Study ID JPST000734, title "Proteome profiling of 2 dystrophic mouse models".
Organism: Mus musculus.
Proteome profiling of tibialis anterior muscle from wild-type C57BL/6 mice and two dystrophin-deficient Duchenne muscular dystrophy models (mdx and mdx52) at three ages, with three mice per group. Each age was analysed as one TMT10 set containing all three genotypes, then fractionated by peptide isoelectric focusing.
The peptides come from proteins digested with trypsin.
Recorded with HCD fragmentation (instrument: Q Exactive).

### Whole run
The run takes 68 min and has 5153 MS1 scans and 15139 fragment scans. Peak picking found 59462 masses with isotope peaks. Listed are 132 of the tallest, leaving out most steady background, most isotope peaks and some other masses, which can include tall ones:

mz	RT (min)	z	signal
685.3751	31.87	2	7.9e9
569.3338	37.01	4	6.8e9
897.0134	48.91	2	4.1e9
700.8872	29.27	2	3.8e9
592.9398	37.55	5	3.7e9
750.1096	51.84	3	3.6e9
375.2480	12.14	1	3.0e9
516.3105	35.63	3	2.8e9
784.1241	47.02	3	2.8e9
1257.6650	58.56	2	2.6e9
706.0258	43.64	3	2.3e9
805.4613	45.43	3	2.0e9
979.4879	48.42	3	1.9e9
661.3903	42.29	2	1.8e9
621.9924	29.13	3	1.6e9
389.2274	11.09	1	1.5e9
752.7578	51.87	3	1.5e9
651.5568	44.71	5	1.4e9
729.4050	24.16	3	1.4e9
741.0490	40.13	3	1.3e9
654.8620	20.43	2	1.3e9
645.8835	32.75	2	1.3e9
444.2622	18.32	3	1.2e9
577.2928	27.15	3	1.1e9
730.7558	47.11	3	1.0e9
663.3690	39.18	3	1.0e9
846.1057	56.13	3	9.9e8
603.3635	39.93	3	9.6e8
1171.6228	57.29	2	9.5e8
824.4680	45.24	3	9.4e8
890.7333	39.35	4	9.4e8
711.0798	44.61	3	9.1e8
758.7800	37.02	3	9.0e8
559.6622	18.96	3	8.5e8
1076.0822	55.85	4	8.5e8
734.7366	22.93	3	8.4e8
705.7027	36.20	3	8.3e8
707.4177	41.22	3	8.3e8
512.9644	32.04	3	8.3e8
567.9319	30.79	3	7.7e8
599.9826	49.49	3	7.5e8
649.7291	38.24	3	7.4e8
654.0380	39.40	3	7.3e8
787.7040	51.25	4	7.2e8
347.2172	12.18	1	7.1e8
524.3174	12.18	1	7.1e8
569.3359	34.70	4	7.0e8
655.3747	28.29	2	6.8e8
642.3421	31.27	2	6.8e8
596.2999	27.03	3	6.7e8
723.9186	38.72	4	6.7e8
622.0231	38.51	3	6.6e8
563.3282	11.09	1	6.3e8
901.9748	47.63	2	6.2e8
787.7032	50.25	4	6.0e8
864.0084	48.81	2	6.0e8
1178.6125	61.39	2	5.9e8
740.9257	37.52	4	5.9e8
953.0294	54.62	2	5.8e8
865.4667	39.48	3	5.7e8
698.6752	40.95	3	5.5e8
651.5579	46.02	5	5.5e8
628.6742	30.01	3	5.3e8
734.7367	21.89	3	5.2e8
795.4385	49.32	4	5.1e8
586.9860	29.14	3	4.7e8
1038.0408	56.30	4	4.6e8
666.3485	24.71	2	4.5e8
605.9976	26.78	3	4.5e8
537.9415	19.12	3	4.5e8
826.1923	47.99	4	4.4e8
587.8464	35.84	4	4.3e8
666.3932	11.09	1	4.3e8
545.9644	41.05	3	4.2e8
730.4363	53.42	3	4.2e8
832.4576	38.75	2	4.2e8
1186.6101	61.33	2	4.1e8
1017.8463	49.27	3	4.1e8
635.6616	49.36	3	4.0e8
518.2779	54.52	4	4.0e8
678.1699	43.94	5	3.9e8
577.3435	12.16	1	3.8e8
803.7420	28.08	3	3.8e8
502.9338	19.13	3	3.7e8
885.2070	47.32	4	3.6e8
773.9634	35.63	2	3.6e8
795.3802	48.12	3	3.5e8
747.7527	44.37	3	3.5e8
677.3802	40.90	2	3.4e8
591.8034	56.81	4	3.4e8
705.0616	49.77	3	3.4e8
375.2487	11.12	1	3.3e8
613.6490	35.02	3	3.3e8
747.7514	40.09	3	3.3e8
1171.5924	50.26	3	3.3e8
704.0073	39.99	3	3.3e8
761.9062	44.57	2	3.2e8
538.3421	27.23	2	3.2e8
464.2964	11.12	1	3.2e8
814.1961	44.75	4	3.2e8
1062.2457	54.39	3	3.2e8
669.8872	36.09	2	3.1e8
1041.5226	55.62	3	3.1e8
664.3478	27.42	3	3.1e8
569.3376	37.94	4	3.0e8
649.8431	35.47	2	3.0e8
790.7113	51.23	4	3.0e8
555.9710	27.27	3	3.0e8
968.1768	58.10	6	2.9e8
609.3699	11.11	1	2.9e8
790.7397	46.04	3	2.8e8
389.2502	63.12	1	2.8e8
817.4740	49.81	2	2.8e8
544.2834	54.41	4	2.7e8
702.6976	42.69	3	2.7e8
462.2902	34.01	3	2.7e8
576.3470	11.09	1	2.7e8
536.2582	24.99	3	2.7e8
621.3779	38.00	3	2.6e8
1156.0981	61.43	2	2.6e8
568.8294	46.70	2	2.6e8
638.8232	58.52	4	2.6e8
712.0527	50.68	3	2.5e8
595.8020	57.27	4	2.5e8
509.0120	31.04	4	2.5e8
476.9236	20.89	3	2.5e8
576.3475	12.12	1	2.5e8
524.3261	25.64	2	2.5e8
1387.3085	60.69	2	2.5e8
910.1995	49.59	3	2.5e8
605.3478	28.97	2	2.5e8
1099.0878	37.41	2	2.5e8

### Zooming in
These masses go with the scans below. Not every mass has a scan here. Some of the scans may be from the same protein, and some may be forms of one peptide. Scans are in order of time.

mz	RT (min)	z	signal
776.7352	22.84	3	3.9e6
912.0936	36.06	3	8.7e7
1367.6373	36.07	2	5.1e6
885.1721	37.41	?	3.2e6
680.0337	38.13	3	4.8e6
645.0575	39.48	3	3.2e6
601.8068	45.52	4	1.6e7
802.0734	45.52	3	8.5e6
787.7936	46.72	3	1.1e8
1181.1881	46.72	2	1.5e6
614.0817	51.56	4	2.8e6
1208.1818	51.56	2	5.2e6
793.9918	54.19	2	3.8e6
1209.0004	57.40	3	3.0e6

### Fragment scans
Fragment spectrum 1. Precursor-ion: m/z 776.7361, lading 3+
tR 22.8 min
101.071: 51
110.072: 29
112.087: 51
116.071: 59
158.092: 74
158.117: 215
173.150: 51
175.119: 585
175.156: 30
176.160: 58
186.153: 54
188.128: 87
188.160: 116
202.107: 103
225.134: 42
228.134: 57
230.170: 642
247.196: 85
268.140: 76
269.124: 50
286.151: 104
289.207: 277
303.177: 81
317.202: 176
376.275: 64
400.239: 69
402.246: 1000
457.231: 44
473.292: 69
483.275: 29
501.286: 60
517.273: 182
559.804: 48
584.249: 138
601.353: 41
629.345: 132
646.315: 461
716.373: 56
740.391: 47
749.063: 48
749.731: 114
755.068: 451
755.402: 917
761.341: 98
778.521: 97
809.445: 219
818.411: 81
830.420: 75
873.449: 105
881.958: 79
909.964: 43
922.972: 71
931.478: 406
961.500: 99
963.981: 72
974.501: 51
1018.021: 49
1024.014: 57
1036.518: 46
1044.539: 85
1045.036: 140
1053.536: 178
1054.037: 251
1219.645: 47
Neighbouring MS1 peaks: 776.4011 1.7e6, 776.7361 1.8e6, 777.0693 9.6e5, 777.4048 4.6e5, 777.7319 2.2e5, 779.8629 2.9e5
Suggested sequence: (tmt)-SM(ox)TQSNTLTK(tmt)DEDVQR selected as M+1 [0.98]
Ions assigned: 175.12 is y(1) | 303.18 is y(2) | 402.25 is y(3) | 517.27 is y(4) | 646.32 is y(5) | 761.34 is y(6) | 559.80 is y(7)++ | 1219.65 is y(8) | 881.96 is y(13)++ | 317.20 is b(1) | 158.09 is y(1)-NH3 | 286.15 is y(2)-NH3 | 873.45 is y(13)-NH3++ | 400.24 is b(2)-CH4SO | 501.29 is b(3)-CH4SO | 629.35 is b(4)-CH4SO | 716.37 is b(5)-CH4SO | 830.42 is b(6)-CH4SO | 289.21 is a(1) | 755.07 is precursor-CH4SO+++ | 101.07 is imm(Q) | 112.09 is imm(R-NH3) | 230.17 is tag ion | 755.40 is precursor-CH4SO+++ isotope

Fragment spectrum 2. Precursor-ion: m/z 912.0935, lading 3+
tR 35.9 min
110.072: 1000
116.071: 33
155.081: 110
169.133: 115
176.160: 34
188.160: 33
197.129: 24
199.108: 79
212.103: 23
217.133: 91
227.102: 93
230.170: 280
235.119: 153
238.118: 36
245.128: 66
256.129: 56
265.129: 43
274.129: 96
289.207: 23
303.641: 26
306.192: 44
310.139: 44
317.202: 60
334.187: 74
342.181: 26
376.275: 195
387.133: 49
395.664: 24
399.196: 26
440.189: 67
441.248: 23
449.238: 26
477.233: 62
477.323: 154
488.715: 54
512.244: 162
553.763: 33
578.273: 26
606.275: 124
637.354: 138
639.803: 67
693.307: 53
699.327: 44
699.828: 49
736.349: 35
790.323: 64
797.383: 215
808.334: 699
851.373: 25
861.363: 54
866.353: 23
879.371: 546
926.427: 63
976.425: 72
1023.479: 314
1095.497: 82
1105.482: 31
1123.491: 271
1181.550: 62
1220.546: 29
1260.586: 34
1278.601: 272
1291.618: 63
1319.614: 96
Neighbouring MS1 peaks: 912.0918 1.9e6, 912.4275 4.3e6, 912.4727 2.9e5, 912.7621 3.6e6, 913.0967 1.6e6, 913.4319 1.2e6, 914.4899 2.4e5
Suggested sequence: (tmt)-SC(cam)ESDAPFPVHPGTPEC(cam)C(cam)TK(tmt) [0.99]
Ions assigned: 376.28 is y(1) | 477.32 is y(2) | 637.35 is y(3) | 797.38 is y(4) | 399.20 is y(4)++ | 926.43 is y(5) | 1023.48 is y(6) | 512.24 is y(6)++ | 1181.55 is y(8) | 1278.60 is y(9) | 639.80 is y(9)++ | 317.20 is b(1) | 477.23 is b(2) | 606.28 is b(3) | 693.31 is b(4) | 808.33 is b(5) | 879.37 is b(6) | 976.43 is b(7) | 1123.49 is b(8) | 1220.55 is b(9) | 1319.61 is b(10) | 553.76 is y(7)-H2O++ | 1260.59 is y(9)-H2O | 699.33 is y(10)-H2O++ | 790.32 is b(5)-H2O | 861.36 is b(6)-H2O | 1105.48 is b(8)-H2O | 289.21 is a(1) | 449.24 is a(2) | 851.37 is a(6) | 1095.50 is a(8) | 1291.62 is a(10) | 155.08 is internal PG | 169.13 is internal PV-CO | 197.13 is internal PV | 199.11 is internal TP | 217.13 is internal PF-CO | 227.10 is internal PE | 235.12 is internal HP | 238.12 is internal PGT-H2O | 245.13 is internal PF | 256.13 is internal PGT | 334.19 is internal PVH | 342.18 is internal PFP | 387.13 is internal PEC(cam) | 441.25 is internal PFPV | 110.07 is imm(H) | 230.17 is tag ion | 699.83 is y(10)-H2O++ isotope

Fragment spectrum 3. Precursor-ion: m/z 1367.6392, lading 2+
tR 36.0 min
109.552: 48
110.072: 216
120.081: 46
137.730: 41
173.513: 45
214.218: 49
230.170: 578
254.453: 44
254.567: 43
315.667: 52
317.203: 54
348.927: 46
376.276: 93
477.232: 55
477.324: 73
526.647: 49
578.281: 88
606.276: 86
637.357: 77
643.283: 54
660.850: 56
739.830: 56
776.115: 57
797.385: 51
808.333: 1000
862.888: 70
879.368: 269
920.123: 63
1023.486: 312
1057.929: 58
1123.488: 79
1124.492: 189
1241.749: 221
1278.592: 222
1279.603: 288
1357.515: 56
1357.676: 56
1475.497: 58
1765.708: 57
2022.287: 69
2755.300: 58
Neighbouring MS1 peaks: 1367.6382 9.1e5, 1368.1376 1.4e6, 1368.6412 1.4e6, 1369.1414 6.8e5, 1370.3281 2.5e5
Same neutral mass as scan 2, at another charge and at about the same time. The peaks in common include that scan's b(6), b(8), y(1), y(2), y(3), y(4), y(6) and y(9).
Suggested sequence: (tmt)-SC(cam)ESDAPFPVHPGTPEC(cam)C(cam)TK(tmt) [0.99]
Ions assigned: 376.28 is y(1) | 477.32 is y(2) | 637.36 is y(3) | 797.39 is y(4) | 1023.49 is y(6) | 1278.59 is y(9) | 317.20 is b(1) | 477.23 is b(2) | 606.28 is b(3) | 808.33 is b(5) | 879.37 is b(6) | 1123.49 is b(8) | 578.28 is a(3) | 110.07 is imm(H) | 120.08 is imm(F) | 230.17 is tag ion | 1279.60 is y(9) isotope

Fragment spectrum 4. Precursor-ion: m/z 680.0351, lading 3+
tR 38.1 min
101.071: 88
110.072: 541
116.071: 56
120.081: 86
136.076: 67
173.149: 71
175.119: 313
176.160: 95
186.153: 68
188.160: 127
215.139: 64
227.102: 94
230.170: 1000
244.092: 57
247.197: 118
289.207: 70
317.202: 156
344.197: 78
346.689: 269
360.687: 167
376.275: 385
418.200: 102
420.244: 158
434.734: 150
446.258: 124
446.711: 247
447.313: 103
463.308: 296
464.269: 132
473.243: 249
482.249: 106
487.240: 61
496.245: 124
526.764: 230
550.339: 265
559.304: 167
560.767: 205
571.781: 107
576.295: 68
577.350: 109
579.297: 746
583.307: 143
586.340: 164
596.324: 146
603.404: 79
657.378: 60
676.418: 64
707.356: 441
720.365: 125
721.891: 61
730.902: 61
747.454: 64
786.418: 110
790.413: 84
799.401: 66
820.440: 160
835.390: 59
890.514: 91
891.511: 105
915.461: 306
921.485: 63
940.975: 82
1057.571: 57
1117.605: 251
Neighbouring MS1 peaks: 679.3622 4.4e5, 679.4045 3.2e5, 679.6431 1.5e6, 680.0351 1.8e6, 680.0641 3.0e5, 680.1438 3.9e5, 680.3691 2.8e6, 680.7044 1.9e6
Suggested sequence: (tmt)-SFDQLTPEE(me)SK(tmt)ER [0.45] or (tmt)-SFDQLTPEESK(tmt)E(me)R [0.45]
Ions assigned (top candidate): 175.12 is y(1) | 891.51 is y(5) | 446.26 is y(5)++ | 1117.61 is y(7) | 559.30 is y(7)++ | 317.20 is b(1) | 464.27 is b(2) | 579.30 is b(3) | 707.36 is b(4) | 820.44 is b(5) | 921.49 is b(6) | 721.89 is y(10)-NH3++ | 289.21 is a(1) | 101.07 is imm(Q) | 120.08 is imm(F) | 230.17 is tag ion

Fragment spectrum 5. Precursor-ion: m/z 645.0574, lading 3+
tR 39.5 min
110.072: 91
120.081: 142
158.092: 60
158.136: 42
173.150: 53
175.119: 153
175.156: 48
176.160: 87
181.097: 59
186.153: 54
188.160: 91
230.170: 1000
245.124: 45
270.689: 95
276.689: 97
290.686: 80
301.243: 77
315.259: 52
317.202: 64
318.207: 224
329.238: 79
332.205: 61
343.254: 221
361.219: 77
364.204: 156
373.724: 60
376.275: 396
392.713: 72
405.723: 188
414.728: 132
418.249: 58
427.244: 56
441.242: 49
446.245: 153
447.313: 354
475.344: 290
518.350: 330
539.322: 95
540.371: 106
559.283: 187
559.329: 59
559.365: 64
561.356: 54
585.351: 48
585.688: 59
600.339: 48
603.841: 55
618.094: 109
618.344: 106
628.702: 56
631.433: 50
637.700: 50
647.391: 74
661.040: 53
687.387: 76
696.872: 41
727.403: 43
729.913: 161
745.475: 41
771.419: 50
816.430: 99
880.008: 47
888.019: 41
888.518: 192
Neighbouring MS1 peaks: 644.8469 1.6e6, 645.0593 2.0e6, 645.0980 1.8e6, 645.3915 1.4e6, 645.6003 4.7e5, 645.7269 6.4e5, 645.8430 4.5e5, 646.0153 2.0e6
Suggested sequence: (tmt)-SEIQELK(tmt)GDVK(tmt) [0.99]
Ions assigned: 376.28 is y(1) | 475.34 is y(2) | 647.39 is y(4) | 559.37 is y(6)++ | 317.20 is b(1) | 446.25 is b(2) | 559.33 is b(3) | 687.39 is b(4) | 816.43 is b(5) | 729.91 is b(9)++ | 418.25 is a(2) | 230.17 is tag ion

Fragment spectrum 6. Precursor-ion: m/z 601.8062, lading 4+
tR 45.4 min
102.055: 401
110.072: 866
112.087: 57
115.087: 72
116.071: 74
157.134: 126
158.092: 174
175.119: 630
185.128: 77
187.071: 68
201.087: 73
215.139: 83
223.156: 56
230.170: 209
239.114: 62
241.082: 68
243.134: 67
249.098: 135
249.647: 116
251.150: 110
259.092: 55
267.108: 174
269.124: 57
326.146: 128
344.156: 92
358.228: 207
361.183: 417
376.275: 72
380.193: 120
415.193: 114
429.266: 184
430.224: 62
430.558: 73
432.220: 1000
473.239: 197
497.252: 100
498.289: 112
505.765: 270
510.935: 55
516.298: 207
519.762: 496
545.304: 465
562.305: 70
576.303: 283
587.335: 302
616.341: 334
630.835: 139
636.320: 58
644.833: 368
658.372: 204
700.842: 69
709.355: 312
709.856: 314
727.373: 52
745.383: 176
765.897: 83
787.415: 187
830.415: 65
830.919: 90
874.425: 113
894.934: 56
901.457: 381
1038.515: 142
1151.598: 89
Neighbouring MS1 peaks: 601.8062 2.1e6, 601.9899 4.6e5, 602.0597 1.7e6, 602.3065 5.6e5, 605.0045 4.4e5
Suggested sequence: (tmt)-QASAAENHIHELEEALAGER [0.99]
Ions assigned: 175.12 is y(1) | 361.18 is y(3) | 432.22 is y(4) | 545.30 is y(5) | 616.34 is y(6) | 745.38 is y(7) | 874.43 is y(8) | 358.23 is b(1) | 429.27 is b(2) | 516.30 is b(3) | 587.34 is b(4) | 658.37 is b(5) | 787.42 is b(6) | 901.46 is b(7) | 1038.52 is b(8) | 519.76 is b(8)++ | 1151.60 is b(9) | 576.30 is b(9)++ | 644.83 is b(10)++ | 430.22 is b(10)+++ | 709.36 is b(11)++ | 473.24 is b(11)+++ | 765.90 is b(12)++ | 510.94 is b(12)+++ | 830.42 is b(13)++ | 894.93 is b(14)++ | 158.09 is y(1)-NH3 | 344.16 is y(3)-NH3 | 415.19 is y(4)-NH3 | 727.37 is y(7)-H2O | 498.29 is b(3)-H2O | 636.32 is b(10)-NH3++ | 700.84 is b(11)-NH3++ | 157.13 is internal AL-CO | 185.13 is internal AL | 187.07 is internal GE | 201.09 is internal AE | 215.14 is internal EL-CO | 223.16 is internal HI-CO | 239.11 is internal HE-CO | 241.08 is internal EE-H2O | 243.13 is internal EL | 249.10 is internal HE-H2O | 251.15 is internal HI | 259.09 is internal EE | 267.11 is internal HE | 380.19 is internal IHE | 102.06 is imm(E) | 110.07 is imm(H) | 112.09 is imm(R-NH3) | 230.17 is tag ion | 430.56 is b(10)+++ isotope | 709.86 is b(11)++ isotope | 830.92 is b(13)++ isotope

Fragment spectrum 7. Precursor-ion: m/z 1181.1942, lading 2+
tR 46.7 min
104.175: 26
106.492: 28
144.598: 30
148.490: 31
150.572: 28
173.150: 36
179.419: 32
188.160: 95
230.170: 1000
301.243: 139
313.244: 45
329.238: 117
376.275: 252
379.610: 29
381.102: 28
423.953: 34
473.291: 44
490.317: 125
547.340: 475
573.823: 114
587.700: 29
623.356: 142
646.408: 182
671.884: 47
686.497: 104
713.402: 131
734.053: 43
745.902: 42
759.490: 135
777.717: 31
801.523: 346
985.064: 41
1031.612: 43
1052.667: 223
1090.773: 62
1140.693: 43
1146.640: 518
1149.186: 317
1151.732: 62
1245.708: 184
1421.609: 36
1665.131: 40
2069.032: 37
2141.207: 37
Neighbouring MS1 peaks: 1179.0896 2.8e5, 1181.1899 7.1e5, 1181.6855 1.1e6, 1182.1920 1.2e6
Suggested sequence: (tmt)-VK(tmt)DTEDVPM(ox)ILVGNK(tmt) [0.90]
Ions assigned: 376.28 is y(1) | 490.32 is y(2) | 547.34 is y(3) | 646.41 is y(4) | 759.49 is y(5) | 329.24 is b(1) | 686.50 is b(2) | 801.52 is b(3) | 1031.61 is b(5) | 1146.64 is b(6) | 1245.71 is b(7) | 623.36 is b(7)++ | 671.88 is b(8)++ | 473.29 is y(2)-NH3 | 1052.67 is y(8)-CH4SO | 1151.73 is y(9)-CH4SO | 301.24 is a(1) | 1149.19 is precursor-CH4SO++ | 230.17 is tag ion

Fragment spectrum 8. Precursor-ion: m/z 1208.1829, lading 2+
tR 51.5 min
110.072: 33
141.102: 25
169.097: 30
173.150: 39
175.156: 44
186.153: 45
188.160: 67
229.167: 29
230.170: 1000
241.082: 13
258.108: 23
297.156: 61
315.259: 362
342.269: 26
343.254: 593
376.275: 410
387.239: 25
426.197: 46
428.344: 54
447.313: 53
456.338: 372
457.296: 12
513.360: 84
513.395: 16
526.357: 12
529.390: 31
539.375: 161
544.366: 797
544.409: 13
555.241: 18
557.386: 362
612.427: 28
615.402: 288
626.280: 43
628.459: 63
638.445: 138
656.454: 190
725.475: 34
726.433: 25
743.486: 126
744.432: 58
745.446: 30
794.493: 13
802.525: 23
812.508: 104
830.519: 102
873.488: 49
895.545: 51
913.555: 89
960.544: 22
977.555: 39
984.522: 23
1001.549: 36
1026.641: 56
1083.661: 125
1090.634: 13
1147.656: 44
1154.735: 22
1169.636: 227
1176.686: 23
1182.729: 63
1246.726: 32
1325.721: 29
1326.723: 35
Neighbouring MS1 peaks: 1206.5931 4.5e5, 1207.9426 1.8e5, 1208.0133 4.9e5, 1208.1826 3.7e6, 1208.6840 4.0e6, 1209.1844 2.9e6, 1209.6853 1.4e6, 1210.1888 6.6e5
Suggested sequence: (tmt)-IITVSSM(ox)LGVPAQEEAPAK(tmt) [0.99]
Ions assigned: 376.28 is y(1) | 447.31 is y(2) | 544.37 is y(3) | 615.40 is y(4) | 873.49 is y(6) | 1001.55 is y(7) | 1169.64 is y(9) | 1325.72 is y(11) | 343.25 is b(1) | 456.34 is b(2) | 557.39 is b(3) | 656.45 is b(4) | 743.49 is b(5) | 830.52 is b(6) | 977.56 is b(7) | 1090.63 is b(8) | 1147.66 is b(9) | 1246.73 is b(10) | 526.36 is y(3)-H2O | 726.43 is y(5)-H2O | 984.52 is y(7)-NH3 | 539.38 is b(3)-H2O | 638.45 is b(4)-H2O | 725.48 is b(5)-H2O | 812.51 is b(6)-H2O | 913.56 is b(7)-CH4SO | 1026.64 is b(8)-CH4SO | 1083.66 is b(9)-CH4SO | 1182.73 is b(10)-CH4SO | 315.26 is a(1) | 428.34 is a(2) | 529.39 is a(3) | 628.46 is a(4) | 802.53 is a(6) | 141.10 is internal PA-CO | 169.10 is internal PA | 258.11 is internal QE | 297.16 is internal PAQ | 426.20 is internal PAQE | 555.24 is internal PAQEE | 626.28 is internal PAQEEA | 230.17 is tag ion | 1326.72 is y(11) isotope

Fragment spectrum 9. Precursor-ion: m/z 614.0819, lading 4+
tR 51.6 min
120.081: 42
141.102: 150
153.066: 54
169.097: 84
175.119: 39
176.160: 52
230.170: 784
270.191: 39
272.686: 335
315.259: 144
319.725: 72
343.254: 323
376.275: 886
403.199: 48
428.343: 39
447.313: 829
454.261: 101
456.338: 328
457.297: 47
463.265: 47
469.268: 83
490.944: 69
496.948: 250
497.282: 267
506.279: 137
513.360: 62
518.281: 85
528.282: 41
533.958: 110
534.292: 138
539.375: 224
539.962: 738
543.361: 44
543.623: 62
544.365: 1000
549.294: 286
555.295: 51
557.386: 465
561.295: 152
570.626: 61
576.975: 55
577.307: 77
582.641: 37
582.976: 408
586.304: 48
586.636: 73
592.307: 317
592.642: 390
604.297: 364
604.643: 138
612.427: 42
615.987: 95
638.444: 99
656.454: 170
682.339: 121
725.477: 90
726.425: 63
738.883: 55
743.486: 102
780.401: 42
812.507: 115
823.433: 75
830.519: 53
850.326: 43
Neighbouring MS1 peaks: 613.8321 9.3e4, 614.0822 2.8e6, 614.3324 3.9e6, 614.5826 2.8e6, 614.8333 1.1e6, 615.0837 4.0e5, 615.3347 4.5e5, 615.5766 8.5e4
Against scan 8, this peptide measures about 37.95 Da heavier. The peaks in common include scan 8's b(2), b(3), b(4), b(5), b(6), y(1), y(2) and y(3).
Suggested sequence: (tmt)-IITVSSM(ox)LGVPAQEEAPAK(tmt), carrying a calcium ion in place of two protons (+37.947 Da) at an undetermined site [0.90]
Ions assigned: 376.28 is y(1) | 447.31 is y(2) | 544.37 is y(3) | 272.69 is y(3)++ | 604.30 is y(9)++ | 682.34 is y(11)++ | 738.88 is y(12)++ | 343.25 is b(1) | 456.34 is b(2) | 557.39 is b(3) | 656.45 is b(4) | 743.49 is b(5) | 830.52 is b(6) | 539.38 is b(3)-H2O | 638.44 is b(4)-H2O | 725.48 is b(5)-H2O | 812.51 is b(6)-H2O | 315.26 is a(1) | 428.34 is a(2) | 141.10 is internal PA-CO | 169.10 is internal PA | 230.17 is tag ion

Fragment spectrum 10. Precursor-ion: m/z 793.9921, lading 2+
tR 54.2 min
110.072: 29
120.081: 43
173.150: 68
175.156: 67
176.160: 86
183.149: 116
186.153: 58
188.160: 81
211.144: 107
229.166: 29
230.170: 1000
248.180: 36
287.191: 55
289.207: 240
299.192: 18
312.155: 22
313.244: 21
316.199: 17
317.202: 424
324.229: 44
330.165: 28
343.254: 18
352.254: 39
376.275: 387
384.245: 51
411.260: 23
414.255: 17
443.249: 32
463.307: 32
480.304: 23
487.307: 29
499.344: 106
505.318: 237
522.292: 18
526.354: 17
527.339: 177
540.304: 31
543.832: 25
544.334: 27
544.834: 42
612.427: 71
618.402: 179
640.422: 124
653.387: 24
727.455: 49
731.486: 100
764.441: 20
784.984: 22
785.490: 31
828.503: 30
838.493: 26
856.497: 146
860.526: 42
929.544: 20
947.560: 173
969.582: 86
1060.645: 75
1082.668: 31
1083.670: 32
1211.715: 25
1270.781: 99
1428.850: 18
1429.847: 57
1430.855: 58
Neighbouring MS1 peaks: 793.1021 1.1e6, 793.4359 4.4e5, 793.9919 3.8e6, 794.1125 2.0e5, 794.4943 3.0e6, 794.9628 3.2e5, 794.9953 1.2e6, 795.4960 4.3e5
Suggested sequence: (tmt)-SPIISEIIEK(tmt) [0.99]
Ions assigned: 376.28 is y(1) | 505.32 is y(2) | 618.40 is y(3) | 731.49 is y(4) | 860.53 is y(5) | 947.56 is y(6) | 1060.65 is y(7) | 1270.78 is y(9) | 317.20 is b(1) | 414.26 is b(2) | 527.34 is b(3) | 640.42 is b(4) | 727.46 is b(5) | 856.50 is b(6) | 969.58 is b(7) | 1082.67 is b(8) | 1211.72 is b(9) | 487.31 is y(2)-H2O | 929.54 is y(6)-H2O | 838.49 is b(6)-H2O | 289.21 is a(1) | 499.34 is a(3) | 612.43 is a(4) | 828.50 is a(6) | 784.98 is precursor-H2O++ | 183.15 is internal PI-CO | 211.14 is internal PI | 312.16 is internal ISE-H2O | 324.23 is internal PII | 330.17 is internal ISE | 411.26 is internal PIIS | 443.25 is internal IISE | 540.30 is internal PIISE | 653.39 is internal PIISEI | 230.17 is tag ion | 785.49 is precursor-H2O++ isotope | 1083.67 is b(8) isotope

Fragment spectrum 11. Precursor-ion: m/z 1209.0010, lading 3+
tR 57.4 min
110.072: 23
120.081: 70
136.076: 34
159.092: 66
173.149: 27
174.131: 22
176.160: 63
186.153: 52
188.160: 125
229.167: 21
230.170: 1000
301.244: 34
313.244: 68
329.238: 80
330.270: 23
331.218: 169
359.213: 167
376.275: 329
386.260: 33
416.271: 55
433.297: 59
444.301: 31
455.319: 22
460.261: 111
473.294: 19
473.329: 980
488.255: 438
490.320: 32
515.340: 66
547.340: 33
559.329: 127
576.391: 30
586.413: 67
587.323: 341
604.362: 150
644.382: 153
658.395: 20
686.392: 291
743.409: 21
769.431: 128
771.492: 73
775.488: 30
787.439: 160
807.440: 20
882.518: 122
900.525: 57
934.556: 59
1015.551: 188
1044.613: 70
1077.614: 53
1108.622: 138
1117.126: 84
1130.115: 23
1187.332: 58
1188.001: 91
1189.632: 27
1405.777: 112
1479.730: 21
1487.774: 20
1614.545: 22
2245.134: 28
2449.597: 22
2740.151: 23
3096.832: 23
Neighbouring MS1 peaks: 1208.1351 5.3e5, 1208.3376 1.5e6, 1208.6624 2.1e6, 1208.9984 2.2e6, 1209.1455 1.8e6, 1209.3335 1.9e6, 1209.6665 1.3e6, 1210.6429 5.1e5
Suggested sequence: (tmt)-EEVVTIDTWM(ox)QGLLK(tmt)PTC(cam)LYGQLPK(tmt) selected as M+2 [0.75] or (tmt)-EEVVTIDTW(ox)MQGLLK(tmt)PTC(cam)LYGQLPK(tmt) selected as M+2 [0.25]
Ions assigned (top candidate): 376.28 is y(1) | 473.33 is y(2) | 586.41 is y(3) | 771.49 is y(5) | 934.56 is y(6) | 1405.78 is y(10) | 359.21 is b(1) | 488.26 is b(2) | 587.32 is b(3) | 686.39 is b(4) | 787.44 is b(5) | 900.53 is b(6) | 1015.55 is b(7) | 455.32 is y(2)-H2O | 769.43 is b(5)-H2O | 882.52 is b(6)-H2O | 331.22 is a(1) | 460.26 is a(2) | 559.33 is a(3) | 658.40 is a(4) | 136.08 is imm(Y) | 159.09 is imm(W) | 230.17 is tag ion

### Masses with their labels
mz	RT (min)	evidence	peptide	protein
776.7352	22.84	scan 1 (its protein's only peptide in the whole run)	(tmt)-SM(ox)TQSNTLTK(tmt)DEDVQR selected as M+1	Cdc42bpb (rests on one peptide)
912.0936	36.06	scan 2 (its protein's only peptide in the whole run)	(tmt)-SC(cam)ESDAPFPVHPGTPEC(cam)C(cam)TK(tmt)	Gc (rests on one peptide)
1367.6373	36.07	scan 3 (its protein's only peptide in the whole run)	(tmt)-SC(cam)ESDAPFPVHPGTPEC(cam)C(cam)TK(tmt)	Gc (rests on one peptide)
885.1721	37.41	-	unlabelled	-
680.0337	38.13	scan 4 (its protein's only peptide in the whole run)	(tmt)-SFDQLTPEE(me)SK(tmt)ER (site uncertain)	Calu (rests on one peptide)
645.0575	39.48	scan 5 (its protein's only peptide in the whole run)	(tmt)-SEIQELK(tmt)GDVK(tmt)	Xirp1 (rests on one peptide)
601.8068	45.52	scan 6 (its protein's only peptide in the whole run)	(tmt)-QASAAENHIHELEEALAGER	Lmnb2 (rests on one peptide)
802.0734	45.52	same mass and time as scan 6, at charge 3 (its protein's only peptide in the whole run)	(tmt)-QASAAENHIHELEEALAGER	Lmnb2 (rests on one peptide)
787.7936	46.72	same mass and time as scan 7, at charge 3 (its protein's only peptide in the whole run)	(tmt)-VK(tmt)DTEDVPM(ox)ILVGNK(tmt)	Rap1a (rests on one peptide)
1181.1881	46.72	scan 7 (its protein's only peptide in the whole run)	(tmt)-VK(tmt)DTEDVPM(ox)ILVGNK(tmt)	Rap1a (rests on one peptide)
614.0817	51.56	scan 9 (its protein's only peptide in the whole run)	(tmt)-IITVSSM(ox)LGVPAQEEAPAK(tmt) with a calcium ion in place of two protons (+37.947 Da) (unlocalised)	Thtpa (rests on one peptide)
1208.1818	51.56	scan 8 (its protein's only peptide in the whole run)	(tmt)-IITVSSM(ox)LGVPAQEEAPAK(tmt)	Thtpa (rests on one peptide)
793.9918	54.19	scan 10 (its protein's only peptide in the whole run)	(tmt)-SPIISEIIEK(tmt)	Tmem126b (rests on one peptide)
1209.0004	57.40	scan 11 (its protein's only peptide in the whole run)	(tmt)-EEVVTIDTWM(ox)QGLLK(tmt)PTC(cam)LYGQLPK(tmt) selected as M+2 (site uncertain)	Gstp1 (or a close relative) (rests on one peptide)